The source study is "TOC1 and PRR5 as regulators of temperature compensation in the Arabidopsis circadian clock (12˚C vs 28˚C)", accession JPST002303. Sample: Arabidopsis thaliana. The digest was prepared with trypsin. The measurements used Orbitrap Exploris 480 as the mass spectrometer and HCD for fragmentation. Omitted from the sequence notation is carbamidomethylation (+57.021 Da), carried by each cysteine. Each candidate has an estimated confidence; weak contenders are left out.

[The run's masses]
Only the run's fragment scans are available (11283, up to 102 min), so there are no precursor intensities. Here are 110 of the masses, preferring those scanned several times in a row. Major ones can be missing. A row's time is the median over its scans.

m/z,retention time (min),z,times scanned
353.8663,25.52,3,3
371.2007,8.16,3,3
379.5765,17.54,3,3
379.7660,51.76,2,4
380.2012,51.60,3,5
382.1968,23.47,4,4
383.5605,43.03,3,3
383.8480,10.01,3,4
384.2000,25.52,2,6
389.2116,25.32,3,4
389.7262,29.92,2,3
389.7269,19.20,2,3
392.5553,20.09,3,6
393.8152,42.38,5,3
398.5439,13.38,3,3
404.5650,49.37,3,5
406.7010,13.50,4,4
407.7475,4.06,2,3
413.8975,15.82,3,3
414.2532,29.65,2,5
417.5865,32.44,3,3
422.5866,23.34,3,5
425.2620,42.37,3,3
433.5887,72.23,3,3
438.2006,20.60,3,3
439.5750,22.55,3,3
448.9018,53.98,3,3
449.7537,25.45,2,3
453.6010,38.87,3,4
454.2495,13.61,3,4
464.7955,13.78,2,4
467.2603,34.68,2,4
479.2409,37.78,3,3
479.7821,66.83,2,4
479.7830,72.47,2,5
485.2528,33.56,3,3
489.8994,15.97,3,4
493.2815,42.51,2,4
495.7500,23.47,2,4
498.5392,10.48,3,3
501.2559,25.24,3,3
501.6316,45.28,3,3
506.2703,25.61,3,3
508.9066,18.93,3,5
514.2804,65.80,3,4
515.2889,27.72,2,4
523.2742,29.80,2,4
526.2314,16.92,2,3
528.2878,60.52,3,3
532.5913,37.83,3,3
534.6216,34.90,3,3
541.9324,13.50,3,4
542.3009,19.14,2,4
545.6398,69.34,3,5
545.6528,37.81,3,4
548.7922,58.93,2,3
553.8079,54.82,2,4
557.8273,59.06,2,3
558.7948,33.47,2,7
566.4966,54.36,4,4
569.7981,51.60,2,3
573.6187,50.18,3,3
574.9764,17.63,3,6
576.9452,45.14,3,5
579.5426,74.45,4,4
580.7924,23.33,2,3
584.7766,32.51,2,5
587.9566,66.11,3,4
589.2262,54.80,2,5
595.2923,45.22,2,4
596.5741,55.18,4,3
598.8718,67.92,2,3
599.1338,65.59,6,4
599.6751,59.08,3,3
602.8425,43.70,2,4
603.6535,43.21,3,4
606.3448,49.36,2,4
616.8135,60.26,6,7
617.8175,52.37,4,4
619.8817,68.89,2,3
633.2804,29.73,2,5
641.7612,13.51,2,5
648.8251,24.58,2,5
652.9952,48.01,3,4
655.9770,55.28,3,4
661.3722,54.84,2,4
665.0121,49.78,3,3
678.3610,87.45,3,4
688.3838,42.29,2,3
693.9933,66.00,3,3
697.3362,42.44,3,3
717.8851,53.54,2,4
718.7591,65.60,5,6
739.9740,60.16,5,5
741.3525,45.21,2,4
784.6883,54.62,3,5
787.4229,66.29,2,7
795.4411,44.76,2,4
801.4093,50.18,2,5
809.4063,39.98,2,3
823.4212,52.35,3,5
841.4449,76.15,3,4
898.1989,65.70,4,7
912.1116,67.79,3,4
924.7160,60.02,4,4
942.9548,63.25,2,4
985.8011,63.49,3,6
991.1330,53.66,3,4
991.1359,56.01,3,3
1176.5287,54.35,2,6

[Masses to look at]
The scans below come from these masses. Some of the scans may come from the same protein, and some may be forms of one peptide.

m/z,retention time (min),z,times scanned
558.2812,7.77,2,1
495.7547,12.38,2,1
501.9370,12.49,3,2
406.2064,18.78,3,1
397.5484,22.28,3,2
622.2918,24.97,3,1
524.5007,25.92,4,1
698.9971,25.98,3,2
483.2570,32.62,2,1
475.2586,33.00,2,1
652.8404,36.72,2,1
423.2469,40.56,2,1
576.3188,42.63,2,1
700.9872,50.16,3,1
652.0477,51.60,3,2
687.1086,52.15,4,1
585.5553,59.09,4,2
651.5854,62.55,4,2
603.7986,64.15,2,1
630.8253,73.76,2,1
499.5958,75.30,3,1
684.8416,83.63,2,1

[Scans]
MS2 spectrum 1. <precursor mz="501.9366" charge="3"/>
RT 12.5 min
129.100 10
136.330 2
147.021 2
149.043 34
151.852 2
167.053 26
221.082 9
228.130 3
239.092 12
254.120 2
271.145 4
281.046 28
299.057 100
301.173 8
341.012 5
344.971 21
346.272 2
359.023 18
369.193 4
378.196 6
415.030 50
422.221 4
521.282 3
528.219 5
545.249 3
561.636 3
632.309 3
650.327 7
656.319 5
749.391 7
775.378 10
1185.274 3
Putative peptide: NRPCKVVEVSTSK
Estimated probability: 0.90
Competing matches: none
From: Eukaryotic translation initiation factor 5A-2 (ELF5A-2, Q93VP3) (or a close relative)
Ion assignments:
- y4, 422.221
- y5, 521.282
- y6, 650.327
- y7, 749.391
- b2, 271.145
- b5, 656.319
- b6^2+, 378.196
- y1-H2O, 129.100
- y6-H2O, 632.309
- b2-NH3, 254.120
- b6-H2O^2+, 369.193

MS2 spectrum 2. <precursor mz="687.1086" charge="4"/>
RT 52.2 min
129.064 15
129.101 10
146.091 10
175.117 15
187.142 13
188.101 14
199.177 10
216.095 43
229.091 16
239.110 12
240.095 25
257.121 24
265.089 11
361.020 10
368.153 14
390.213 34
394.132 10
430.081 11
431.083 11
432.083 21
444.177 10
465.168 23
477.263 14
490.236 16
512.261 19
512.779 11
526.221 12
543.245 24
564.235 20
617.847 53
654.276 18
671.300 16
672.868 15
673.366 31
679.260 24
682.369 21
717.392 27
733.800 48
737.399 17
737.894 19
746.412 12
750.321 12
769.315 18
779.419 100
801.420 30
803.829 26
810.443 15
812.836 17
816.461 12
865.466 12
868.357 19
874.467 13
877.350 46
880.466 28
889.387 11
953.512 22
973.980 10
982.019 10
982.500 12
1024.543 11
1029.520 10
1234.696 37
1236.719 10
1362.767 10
Putative peptide: NTNNVQISQQQQQPLAHVVKWER
Estimated probability: 0.99
Competing matches: none
From: Two-component response regulator-like APRR3 (APRR3, Q9LVG4)
Ion assignments:
- y1, 175.117
- y3, 490.236
- y5, 717.392
- y6, 816.461
- y7, 953.512
- y7^2+, 477.263
- y8, 1024.543
- y8^2+, 512.779
- y10, 1234.696
- y10^2+, 617.847
- y11, 1362.767
- b2, 216.095
- b4, 444.177
- b5, 543.245
- b6, 671.300
- y11-H2O^2+, 672.868
- y11-NH3^2+, 673.366
- y12-NH3^2+, 737.399
- y13-NH3^2+, 801.420
- y17-NH3^2+, 1029.520
- b5-NH3, 526.221
- b6-NH3, 654.276
- a2, 188.101

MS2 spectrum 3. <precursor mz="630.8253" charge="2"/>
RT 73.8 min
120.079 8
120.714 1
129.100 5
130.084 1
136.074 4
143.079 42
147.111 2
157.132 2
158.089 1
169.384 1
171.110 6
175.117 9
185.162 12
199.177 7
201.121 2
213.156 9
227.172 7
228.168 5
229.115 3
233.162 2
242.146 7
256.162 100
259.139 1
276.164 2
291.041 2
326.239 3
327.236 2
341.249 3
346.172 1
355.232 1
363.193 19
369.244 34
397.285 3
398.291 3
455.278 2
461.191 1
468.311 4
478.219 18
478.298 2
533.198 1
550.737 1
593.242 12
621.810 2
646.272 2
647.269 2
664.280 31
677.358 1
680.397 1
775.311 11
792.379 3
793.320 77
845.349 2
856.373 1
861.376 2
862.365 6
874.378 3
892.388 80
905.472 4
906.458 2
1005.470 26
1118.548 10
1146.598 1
Putative peptide: VLLVENDDSTR
Estimated probability: 0.90
Competing matches: none
From: Two-component response regulator-like APRR3 (APRR3, Q9LVG4)
Ion assignments:
- y1, 175.117
- y2, 276.164
- y3, 363.193
- y4, 478.219
- y5, 593.242
- b2, 213.156
- b3, 326.239
- y1-NH3, 158.089
- y2-NH3, 259.139
- y4-NH3, 461.191
- a2, 185.162
- p-H2O^2+, 621.810

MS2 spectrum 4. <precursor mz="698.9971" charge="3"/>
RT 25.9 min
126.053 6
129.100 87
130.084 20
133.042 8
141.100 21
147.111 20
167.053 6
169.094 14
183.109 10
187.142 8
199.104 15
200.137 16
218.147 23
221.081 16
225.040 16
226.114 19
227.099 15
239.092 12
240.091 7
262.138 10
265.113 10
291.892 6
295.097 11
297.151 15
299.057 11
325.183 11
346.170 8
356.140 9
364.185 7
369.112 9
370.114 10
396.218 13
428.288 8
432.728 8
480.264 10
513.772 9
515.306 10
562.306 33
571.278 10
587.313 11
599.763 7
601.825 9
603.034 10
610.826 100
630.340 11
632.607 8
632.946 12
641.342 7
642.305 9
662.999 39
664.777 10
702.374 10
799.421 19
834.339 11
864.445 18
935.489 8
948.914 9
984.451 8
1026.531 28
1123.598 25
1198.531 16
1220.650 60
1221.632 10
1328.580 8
Putative peptide: KAPEENVESCSPHDSPIAK
Estimated probability: 0.99
Competing matches: none
From: Two-component response regulator-like APRR3 (APRR3, Q9LVG4)
Ion assignments:
- y1, 147.111
- y2, 218.147
- y4, 428.288
- y5, 515.306
- y6, 630.340
- y8, 864.445
- y8^2+, 432.728
- y11, 1198.531
- y11^2+, 599.763
- y17^3+, 632.607
- b2, 200.137
- b9, 984.451
- b12, 1328.580
- b12^2+, 664.777
- b15^2+, 834.339
- y1-H2O, 129.100
- y1-NH3, 130.084
- b2-NH3, 183.109
- C(cam) immonium, 133.042
- y17^3+ iso1, 632.946

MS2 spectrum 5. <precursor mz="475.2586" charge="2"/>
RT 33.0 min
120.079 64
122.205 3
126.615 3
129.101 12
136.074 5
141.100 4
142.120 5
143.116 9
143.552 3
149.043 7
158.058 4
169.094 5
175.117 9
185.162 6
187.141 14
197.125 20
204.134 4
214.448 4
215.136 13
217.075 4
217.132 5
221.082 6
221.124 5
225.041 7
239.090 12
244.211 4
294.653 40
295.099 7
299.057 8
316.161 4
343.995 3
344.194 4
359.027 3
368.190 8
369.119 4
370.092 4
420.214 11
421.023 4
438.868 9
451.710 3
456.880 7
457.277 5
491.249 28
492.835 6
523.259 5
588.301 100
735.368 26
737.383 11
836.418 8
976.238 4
Putative peptide: LTFPASSAR
Estimated probability: 0.99
Competing matches: none
From: At1g70770 (F15H11.2, Q9S791)
Ion assignments:
- y1, 175.117
- y4, 420.214
- y5, 491.249
- y6, 588.301
- y6^2+, 294.653
- y7, 735.368
- y7^2+, 368.190
- y8, 836.418
- b2, 215.136
- y3-NH3, 316.161
- b2-H2O, 197.125
- b3-H2O, 344.194
- a2, 187.141
- internal-PA-CO, 141.100
- internal-PA, 169.094
- F immonium, 120.079

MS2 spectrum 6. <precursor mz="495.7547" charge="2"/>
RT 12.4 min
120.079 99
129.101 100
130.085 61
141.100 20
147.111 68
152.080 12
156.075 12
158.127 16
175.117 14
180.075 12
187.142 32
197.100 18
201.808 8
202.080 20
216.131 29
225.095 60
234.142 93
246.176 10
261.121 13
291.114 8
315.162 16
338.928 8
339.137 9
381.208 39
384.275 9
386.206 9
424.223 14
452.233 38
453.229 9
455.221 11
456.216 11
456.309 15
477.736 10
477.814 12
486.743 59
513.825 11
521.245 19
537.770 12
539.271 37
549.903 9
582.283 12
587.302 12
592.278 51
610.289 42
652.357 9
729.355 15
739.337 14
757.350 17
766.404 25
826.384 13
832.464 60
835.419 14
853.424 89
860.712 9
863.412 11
Putative peptide: HSNLSAFSK
Estimated probability: 0.99
Competing matches: none
From: Two-component response regulator-like APRR3 (APRR3, Q9LVG4)
Ion assignments:
- y1, 147.111
- y2, 234.142
- y3, 381.208
- y5, 539.271
- y6, 652.357
- y7, 766.404
- y8, 853.424
- b2, 225.095
- b3, 339.137
- b6, 610.289
- b7, 757.350
- y1-H2O, 129.101
- y1-NH3, 130.085
- y2-H2O, 216.131
- y8-H2O, 835.419
- b5-H2O, 521.245
- b5-H2O^2+, 261.121
- b6-H2O, 592.278
- b7-H2O, 739.337
- b8-H2O, 826.384
- a2, 197.100
- a7, 729.355
- p-H2O^2+, 486.743
- internal-SN, 202.080
- internal-SNL, 315.162
- F immonium, 120.079

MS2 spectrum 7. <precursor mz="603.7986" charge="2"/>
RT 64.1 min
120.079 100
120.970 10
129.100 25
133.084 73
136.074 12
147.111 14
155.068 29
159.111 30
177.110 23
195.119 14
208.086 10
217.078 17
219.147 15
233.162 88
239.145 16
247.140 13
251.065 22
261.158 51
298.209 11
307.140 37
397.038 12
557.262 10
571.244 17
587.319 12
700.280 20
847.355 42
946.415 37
Putative peptide: LFVFETYCK
Estimated probability: 0.99
Competing matches: none
From: Eukaryotic translation initiation factor 3 subunit E (TIF3E1, Q9C5Z3)
Ion assignments:
- y1, 147.111
- y2, 307.140
- y4, 571.244
- y5, 700.280
- y6, 847.355
- y7, 946.415
- b2, 261.158
- y1-H2O, 129.100
- a2, 233.162
- internal-FV-CO, 219.147
- internal-FV, 247.140
- F immonium, 120.079
- Y immonium, 136.074

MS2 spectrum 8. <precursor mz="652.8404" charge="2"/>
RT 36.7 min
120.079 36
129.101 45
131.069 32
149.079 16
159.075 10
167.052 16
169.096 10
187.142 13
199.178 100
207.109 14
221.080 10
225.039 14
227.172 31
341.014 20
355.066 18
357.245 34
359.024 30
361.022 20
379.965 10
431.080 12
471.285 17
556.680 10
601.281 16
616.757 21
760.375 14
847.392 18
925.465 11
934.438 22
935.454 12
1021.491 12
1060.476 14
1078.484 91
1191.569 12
Putative peptide: LLGSSSSSDNPLK
Estimated probability: 0.99
Competing matches: none
From: Two-component response regulator-like APRR3 (APRR3, Q9LVG4)
Ion assignments:
- y3, 357.245
- y4, 471.285
- y7, 760.375
- y8, 847.392
- y9, 934.438
- y11, 1078.484
- y12, 1191.569
- b2, 227.172
- y1-H2O, 129.101
- y11-H2O, 1060.476
- a2, 199.178

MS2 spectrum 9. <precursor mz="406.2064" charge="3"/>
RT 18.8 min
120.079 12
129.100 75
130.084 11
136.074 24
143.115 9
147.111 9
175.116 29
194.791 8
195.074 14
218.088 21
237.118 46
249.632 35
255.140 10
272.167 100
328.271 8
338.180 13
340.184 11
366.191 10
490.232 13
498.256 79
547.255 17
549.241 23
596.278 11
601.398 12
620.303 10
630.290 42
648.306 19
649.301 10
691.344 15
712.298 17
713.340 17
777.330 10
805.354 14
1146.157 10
Putative peptide: ARFDGTAPEPR
Estimated probability: 0.99
Competing matches: none
From: Thiosulfate/3-mercaptopyruvate sulfurtransferase 1, mitochondrial (STR1, O64530)
Ion assignments:
- y1, 175.116
- y2, 272.167
- y4, 498.256
- y4^2+, 249.632
- b4, 490.232
- b5, 547.255
- b6, 648.306
- y2-NH3, 255.140
- b6-H2O, 630.290
- a6, 620.303
- F immonium, 120.079

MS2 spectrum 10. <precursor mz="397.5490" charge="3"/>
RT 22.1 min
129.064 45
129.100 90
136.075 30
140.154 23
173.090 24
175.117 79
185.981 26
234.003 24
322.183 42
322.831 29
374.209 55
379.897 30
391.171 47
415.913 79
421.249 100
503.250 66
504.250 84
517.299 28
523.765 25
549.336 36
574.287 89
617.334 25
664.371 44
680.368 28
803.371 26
Putative peptide: RM(ox)SLLAEAQR
Estimated probability: 0.99
Competing matches: none
From: Large ribosomal subunit protein uL4z (RPL4A, Q9SF40)
Ion assignments:
- y1, 175.117
- y3, 374.209
- y4, 503.250
- y5, 574.287
- b3, 391.171
- b4, 504.250
- b5, 617.334

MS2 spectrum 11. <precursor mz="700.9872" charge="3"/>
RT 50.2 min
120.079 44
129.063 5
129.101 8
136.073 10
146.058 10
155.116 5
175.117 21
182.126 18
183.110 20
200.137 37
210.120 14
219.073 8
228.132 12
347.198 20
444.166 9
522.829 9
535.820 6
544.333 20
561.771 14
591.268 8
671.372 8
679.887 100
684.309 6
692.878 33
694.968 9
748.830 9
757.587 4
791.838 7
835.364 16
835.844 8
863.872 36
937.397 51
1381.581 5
Putative peptide: QVFGSSEEDEFRVEDTAR
Estimated probability: 0.90
Competing matches: none
From: Two-component response regulator-like APRR3 (APRR3, Q9LVG4)
Ion assignments:
- y1, 175.117
- y3, 347.198
- y5, 591.268
- y9^2+, 561.771
- y13^2+, 791.838
- y14^2+, 835.364
- y15^2+, 863.872
- y16^2+, 937.397
- b2, 228.132
- b2-H2O, 210.120
- a2, 200.137
- p-H2O^3+, 694.968
- F immonium, 120.079

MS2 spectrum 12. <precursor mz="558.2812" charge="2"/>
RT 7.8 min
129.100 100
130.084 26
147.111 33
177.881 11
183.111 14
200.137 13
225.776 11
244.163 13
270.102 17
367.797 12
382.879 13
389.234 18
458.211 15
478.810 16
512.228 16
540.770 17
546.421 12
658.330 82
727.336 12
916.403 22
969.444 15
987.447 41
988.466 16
Putative peptide: KAEEPGDLEK
Estimated probability: 0.99
Competing matches: none
From: Two-component response regulator-like APRR3 (APRR3, Q9LVG4)
Ion assignments:
- y1, 147.111
- y3, 389.234
- y6, 658.330
- y8, 916.403
- y9, 987.447
- b2, 200.137
- b4, 458.211
- b9, 969.444
- y1-H2O, 129.100
- y1-NH3, 130.084
- b2-NH3, 183.111
- internal-PGD, 270.102
- internal-PGDLE, 512.228

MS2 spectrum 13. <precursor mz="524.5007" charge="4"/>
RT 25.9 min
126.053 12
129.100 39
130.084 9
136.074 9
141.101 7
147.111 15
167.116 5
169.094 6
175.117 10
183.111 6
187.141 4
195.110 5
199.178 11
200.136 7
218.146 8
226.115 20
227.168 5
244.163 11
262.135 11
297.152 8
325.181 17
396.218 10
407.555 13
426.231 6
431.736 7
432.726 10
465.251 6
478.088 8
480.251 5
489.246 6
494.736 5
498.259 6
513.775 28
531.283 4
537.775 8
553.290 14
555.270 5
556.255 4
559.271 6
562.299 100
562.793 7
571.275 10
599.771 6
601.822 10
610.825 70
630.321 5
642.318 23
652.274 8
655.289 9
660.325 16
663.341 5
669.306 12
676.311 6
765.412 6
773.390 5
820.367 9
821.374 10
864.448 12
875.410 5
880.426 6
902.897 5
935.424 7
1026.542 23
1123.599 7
Same neutral mass as scan 4, at another charge and at about the same time. Shared peaks include scan 4's b2, y1, y2, y8, y8^2+ and y11^2+.
Putative peptide: KAPEENVESCSPHDSPIAK
Estimated probability: 0.90
Competing matches: none
From: Two-component response regulator-like APRR3 (APRR3, Q9LVG4)
Ion assignments:
- y1, 147.111
- y2, 218.146
- y8, 864.448
- y8^2+, 432.726
- y10^2+, 556.255
- y11^2+, 599.771
- b2, 200.136
- b4, 426.231
- b5, 555.270
- b6, 669.306
- y1-H2O, 129.100
- y1-NH3, 130.084
- y12-H2O^2+, 655.289
- b2-NH3, 183.111

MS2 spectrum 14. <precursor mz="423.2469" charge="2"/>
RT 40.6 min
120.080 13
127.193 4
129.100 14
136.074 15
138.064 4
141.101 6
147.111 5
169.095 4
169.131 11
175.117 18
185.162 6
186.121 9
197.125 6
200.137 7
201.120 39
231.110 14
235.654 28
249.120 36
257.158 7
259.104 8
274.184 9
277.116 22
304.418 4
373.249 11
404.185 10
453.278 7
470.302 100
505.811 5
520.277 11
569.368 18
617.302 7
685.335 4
Putative peptide: EFVPVVR
Estimated probability: 0.99
Competing matches: none
From: Fructokinase-like 1, chloroplastic (FLN1, Q9M394)
Ion assignments:
- y1, 175.117
- y2, 274.184
- y3, 373.249
- y4, 470.302
- y4^2+, 235.654
- y5, 569.368
- b2, 277.116
- y2-NH3, 257.158
- y4-NH3, 453.278
- b2-H2O, 259.104
- a2, 249.120
- internal-VP-CO, 169.131
- internal-VP, 197.125
- F immonium, 120.080

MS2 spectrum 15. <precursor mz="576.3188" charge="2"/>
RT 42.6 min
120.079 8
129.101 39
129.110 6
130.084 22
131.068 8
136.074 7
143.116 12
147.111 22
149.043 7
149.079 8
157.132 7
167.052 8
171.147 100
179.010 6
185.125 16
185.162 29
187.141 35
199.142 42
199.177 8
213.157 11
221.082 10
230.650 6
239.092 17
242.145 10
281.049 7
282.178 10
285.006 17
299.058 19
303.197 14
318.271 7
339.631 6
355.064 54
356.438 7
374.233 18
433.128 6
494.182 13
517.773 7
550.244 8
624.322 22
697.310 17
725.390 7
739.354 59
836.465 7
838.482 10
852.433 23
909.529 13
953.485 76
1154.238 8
Putative peptide: VVTIDSYAGVK
Estimated probability: 0.99
Competing matches: none
From: At1g09850 (XBCP3, Q0WVJ5)
Ion assignments:
- y1, 147.111
- y3, 303.197
- y4, 374.233
- y6, 624.322
- y7, 739.354
- y8, 852.433
- y9, 953.485
- b2, 199.142
- y1-H2O, 129.101
- y1-NH3, 130.084
- y10-H2O^2+, 517.773
- b3-H2O, 282.178
- a2, 171.147
- Y immonium, 136.074

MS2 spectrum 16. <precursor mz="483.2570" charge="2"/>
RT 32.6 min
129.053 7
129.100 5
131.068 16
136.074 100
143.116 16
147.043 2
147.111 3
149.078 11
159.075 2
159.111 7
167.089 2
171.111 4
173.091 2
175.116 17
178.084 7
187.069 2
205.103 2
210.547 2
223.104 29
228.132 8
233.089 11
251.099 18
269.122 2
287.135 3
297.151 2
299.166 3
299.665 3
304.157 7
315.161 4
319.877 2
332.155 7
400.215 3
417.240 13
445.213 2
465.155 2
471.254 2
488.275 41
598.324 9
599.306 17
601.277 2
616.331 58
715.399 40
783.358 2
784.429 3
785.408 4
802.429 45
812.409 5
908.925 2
Putative peptide: YSVQALER
Estimated probability: 0.99
Competing matches: none
From: Two-component response regulator-like APRR3 (APRR3, Q9LVG4)
Ion assignments:
- y1, 175.116
- y2, 304.157
- y3, 417.240
- y4, 488.275
- y5, 616.331
- y6, 715.399
- y7, 802.429
- b2, 251.099
- y3-NH3, 400.215
- y5-H2O, 598.324
- y5-NH3, 599.306
- y5-H2O^2+, 299.665
- y7-NH3, 785.408
- b2-H2O, 233.089
- b3-H2O, 332.155
- a2, 223.104
- internal-VQ, 228.132
- internal-SVQ-H2O, 297.151
- internal-VQA, 299.166
- internal-SVQ, 315.161
- Y immonium, 136.074

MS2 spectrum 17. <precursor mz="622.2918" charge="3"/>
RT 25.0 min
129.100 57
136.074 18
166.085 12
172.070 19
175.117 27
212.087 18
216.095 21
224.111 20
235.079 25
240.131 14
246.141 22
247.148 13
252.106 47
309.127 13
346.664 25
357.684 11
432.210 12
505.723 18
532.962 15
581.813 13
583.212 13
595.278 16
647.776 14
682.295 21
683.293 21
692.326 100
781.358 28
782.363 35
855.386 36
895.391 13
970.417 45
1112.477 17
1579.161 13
Putative peptide: NHGIDTEKDYPYQER
Estimated probability: 0.90
Competing matches: none
From: At1g09850 (XBCP3, Q0WVJ5)
Ion assignments:
- y1, 175.117
- y3, 432.210
- y4, 595.278
- y5, 692.326
- y5^2+, 346.664
- y6, 855.386
- y7, 970.417
- b2, 252.106
- b3, 309.127
- b9^2+, 505.723
- b2-NH3, 235.079
- a2, 224.111
- Y immonium, 136.074

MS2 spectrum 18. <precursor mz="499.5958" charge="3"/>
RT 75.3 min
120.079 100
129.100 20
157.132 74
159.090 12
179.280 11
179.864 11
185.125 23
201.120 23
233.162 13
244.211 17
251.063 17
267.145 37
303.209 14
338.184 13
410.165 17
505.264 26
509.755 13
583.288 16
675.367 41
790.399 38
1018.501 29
Putative peptide: ALFFDLDGISDRK
Estimated probability: 0.99
Competing matches: none
From: Thiosulfate/3-mercaptopyruvate sulfurtransferase 1, mitochondrial (STR1, O64530)
Ion assignments:
- y2, 303.209
- y4, 505.264
- y6, 675.367
- y6^2+, 338.184
- y7, 790.399
- y9, 1018.501
- y9^2+, 509.755
- y10^2+, 583.288
- b2, 185.125
- y1-H2O, 129.100
- a2, 157.132
- internal-IS, 201.120
- internal-FFD, 410.165
- F immonium, 120.079

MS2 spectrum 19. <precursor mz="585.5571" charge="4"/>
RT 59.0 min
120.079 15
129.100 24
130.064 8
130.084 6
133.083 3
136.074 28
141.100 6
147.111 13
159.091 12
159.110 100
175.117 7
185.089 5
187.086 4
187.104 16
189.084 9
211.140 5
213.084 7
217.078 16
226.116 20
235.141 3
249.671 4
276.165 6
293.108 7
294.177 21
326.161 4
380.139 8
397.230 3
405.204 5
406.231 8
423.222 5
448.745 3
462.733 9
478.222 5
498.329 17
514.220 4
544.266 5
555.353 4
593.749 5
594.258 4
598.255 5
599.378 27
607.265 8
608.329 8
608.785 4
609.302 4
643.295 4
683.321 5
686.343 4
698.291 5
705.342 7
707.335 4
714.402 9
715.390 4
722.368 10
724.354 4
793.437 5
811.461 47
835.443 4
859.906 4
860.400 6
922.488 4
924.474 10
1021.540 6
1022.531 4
Putative peptide: DKEHSTIIYESPQPDTPLLR
Estimated probability: 0.90
Competing matches: none
From: Protein TRANSPARENT TESTA GLABRA 1 (TTG1, Q9XGN1)
Ion assignments:
- y1, 175.117
- y4, 498.329
- y4^2+, 249.671
- y5, 599.378
- y6, 714.402
- y7, 811.461
- y7^2+, 406.231
- b3^2+, 187.086
- b6, 698.291
- b8, 924.474
- b8^2+, 462.733
- b9^2+, 544.266
- b10^2+, 608.785
- y7-H2O, 793.437
- y7-H2O^2+, 397.230
- y8-NH3, 922.488
- b2-H2O, 226.116
- b11-H2O^2+, 643.295
- internal-YES, 380.139
- Y immonium, 136.074

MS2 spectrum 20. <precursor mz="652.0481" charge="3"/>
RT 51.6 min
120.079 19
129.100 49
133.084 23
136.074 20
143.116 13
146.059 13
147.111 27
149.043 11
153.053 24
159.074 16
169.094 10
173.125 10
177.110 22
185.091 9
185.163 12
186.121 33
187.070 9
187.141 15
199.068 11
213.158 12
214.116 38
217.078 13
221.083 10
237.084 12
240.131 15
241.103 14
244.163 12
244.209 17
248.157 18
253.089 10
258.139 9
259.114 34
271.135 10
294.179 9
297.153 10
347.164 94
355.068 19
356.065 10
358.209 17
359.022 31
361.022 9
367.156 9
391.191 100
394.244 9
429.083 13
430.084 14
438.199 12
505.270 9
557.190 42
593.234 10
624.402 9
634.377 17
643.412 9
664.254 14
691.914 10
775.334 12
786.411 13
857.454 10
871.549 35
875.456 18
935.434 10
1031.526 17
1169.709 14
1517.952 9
Putative peptide: VNGTTVNVGIQPSKVVITK
Estimated probability: 0.90
Competing matches: none
From: Large ribosomal subunit protein uL24z (RPL26A, P51414)
Ion assignments:
- y1, 147.111
- y2, 248.157
- y8, 871.549
- y11, 1169.709
- y13^2+, 691.914
- b2, 214.116
- b3, 271.135
- y1-H2O, 129.100
- a2, 186.121

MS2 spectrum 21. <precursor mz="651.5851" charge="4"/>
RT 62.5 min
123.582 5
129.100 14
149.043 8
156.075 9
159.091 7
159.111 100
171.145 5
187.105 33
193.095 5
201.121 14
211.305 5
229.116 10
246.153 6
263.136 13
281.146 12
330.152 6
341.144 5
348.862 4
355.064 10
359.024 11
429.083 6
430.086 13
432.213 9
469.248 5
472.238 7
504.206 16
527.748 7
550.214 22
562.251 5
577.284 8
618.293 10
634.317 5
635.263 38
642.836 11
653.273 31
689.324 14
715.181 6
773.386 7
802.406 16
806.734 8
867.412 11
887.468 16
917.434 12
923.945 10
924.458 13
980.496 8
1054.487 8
Putative peptide: SVVETQLIAHDKEVHDIAWGEAR
Estimated probability: 0.99
Competing matches: none
From: Protein TRANSPARENT TESTA GLABRA 1 (TTG1, Q9XGN1)
Ion assignments:
- y2, 246.153
- y2^2+, 123.582
- y4, 432.213
- y5, 618.293
- y6, 689.324
- y7, 802.406
- y8, 917.434
- y9, 1054.487
- y9^2+, 527.748
- y10^2+, 577.284
- y15^2+, 867.412
- y16^2+, 923.945
- y17^2+, 980.496
- y20^3+, 773.386
- b2, 187.105
- a2, 159.111
- internal-VE-CO, 201.121
- internal-VE, 229.116
- W immonium, 159.091

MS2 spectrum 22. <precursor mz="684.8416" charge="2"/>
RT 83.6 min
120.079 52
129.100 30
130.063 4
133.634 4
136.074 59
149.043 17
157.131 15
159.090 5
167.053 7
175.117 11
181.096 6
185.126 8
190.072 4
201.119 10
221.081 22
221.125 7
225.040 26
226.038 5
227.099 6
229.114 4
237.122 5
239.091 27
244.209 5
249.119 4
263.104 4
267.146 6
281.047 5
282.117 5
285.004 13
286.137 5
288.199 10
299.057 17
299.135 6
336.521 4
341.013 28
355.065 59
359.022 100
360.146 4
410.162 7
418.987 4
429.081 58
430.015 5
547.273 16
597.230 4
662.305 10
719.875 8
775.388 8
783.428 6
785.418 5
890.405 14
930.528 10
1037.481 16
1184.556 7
Compared with scan 18, the neutral mass is about 128.10 Da lighter. Shared peaks include scan 18's b2. Moved by the same mass: scan 18's y2 to 175.117 (y1 here), y6 to 547.273 (y5 here), y7 to 662.305 (y6 here), y9 to 890.405 (y8 here).
Putative peptide: ALFFDLDGISDR
Estimated probability: 0.99
Competing matches: none
From: Thiosulfate/3-mercaptopyruvate sulfurtransferase 1, mitochondrial (STR1, O64530)
Ion assignments:
- y1, 175.117
- y5, 547.273
- y6, 662.305
- y7, 775.388
- y8, 890.405
- y9, 1037.481
- y10, 1184.556
- b2, 185.126
- y3-NH3, 360.146
- a2, 157.131
- internal-LDG, 286.137
- F immonium, 120.079

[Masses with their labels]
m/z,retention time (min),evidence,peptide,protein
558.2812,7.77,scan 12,KAEEPGDLEK,APRR3
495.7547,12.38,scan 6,HSNLSAFSK,APRR3
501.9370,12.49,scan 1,NRPCKVVEVSTSK,ELF5A-2 (or a close relative)
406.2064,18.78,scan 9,ARFDGTAPEPR,STR1
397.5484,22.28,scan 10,RM(ox)SLLAEAQR,RPL4A
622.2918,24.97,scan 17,NHGIDTEKDYPYQER,XBCP3
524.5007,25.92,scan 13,KAPEENVESCSPHDSPIAK,APRR3
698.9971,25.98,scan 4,KAPEENVESCSPHDSPIAK,APRR3
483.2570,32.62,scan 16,YSVQALER,APRR3
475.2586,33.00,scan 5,LTFPASSAR,F15H11.2
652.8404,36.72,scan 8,LLGSSSSSDNPLK,APRR3
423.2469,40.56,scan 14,EFVPVVR,FLN1
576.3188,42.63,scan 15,VVTIDSYAGVK,XBCP3
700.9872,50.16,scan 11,QVFGSSEEDEFRVEDTAR,APRR3
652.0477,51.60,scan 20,VNGTTVNVGIQPSKVVITK,RPL26A
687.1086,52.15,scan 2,NTNNVQISQQQQQPLAHVVKWER,APRR3
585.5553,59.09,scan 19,DKEHSTIIYESPQPDTPLLR,TTG1
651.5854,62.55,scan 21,SVVETQLIAHDKEVHDIAWGEAR,TTG1
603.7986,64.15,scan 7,LFVFETYCK,TIF3E1
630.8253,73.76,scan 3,VLLVENDDSTR,APRR3
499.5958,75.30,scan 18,ALFFDLDGISDRK,STR1
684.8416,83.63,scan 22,ALFFDLDGISDR,STR1

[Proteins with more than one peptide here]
- Scans 2, 3, 4, 6, 8, 11, 12, 13 and 16: 8 peptides of Two-component response regulator-like APRR3 (APRR3, Q9LVG4). These scans cover residues 17-57, 66-76, 308-317, 321-328, 381-389 and 399-430 of its 495 residues.
- Scans 9, 18 and 22: 3 peptides of Thiosulfate/3-mercaptopyruvate sulfurtransferase 1, mitochondrial (STR1, O64530). These scans cover residues 123-135 and 272-282 of its 379 residues.
- Scans 15 and 17: 2 peptides of At1g09850 (XBCP3, Q0WVJ5). These scans cover residues 196-210 and 223-233 of its 437 residues.
- Scans 19 and 21: 2 peptides of Protein TRANSPARENT TESTA GLABRA 1 (TTG1, Q9XGN1). These scans cover residues 165-187 and 205-224 of its 341 residues.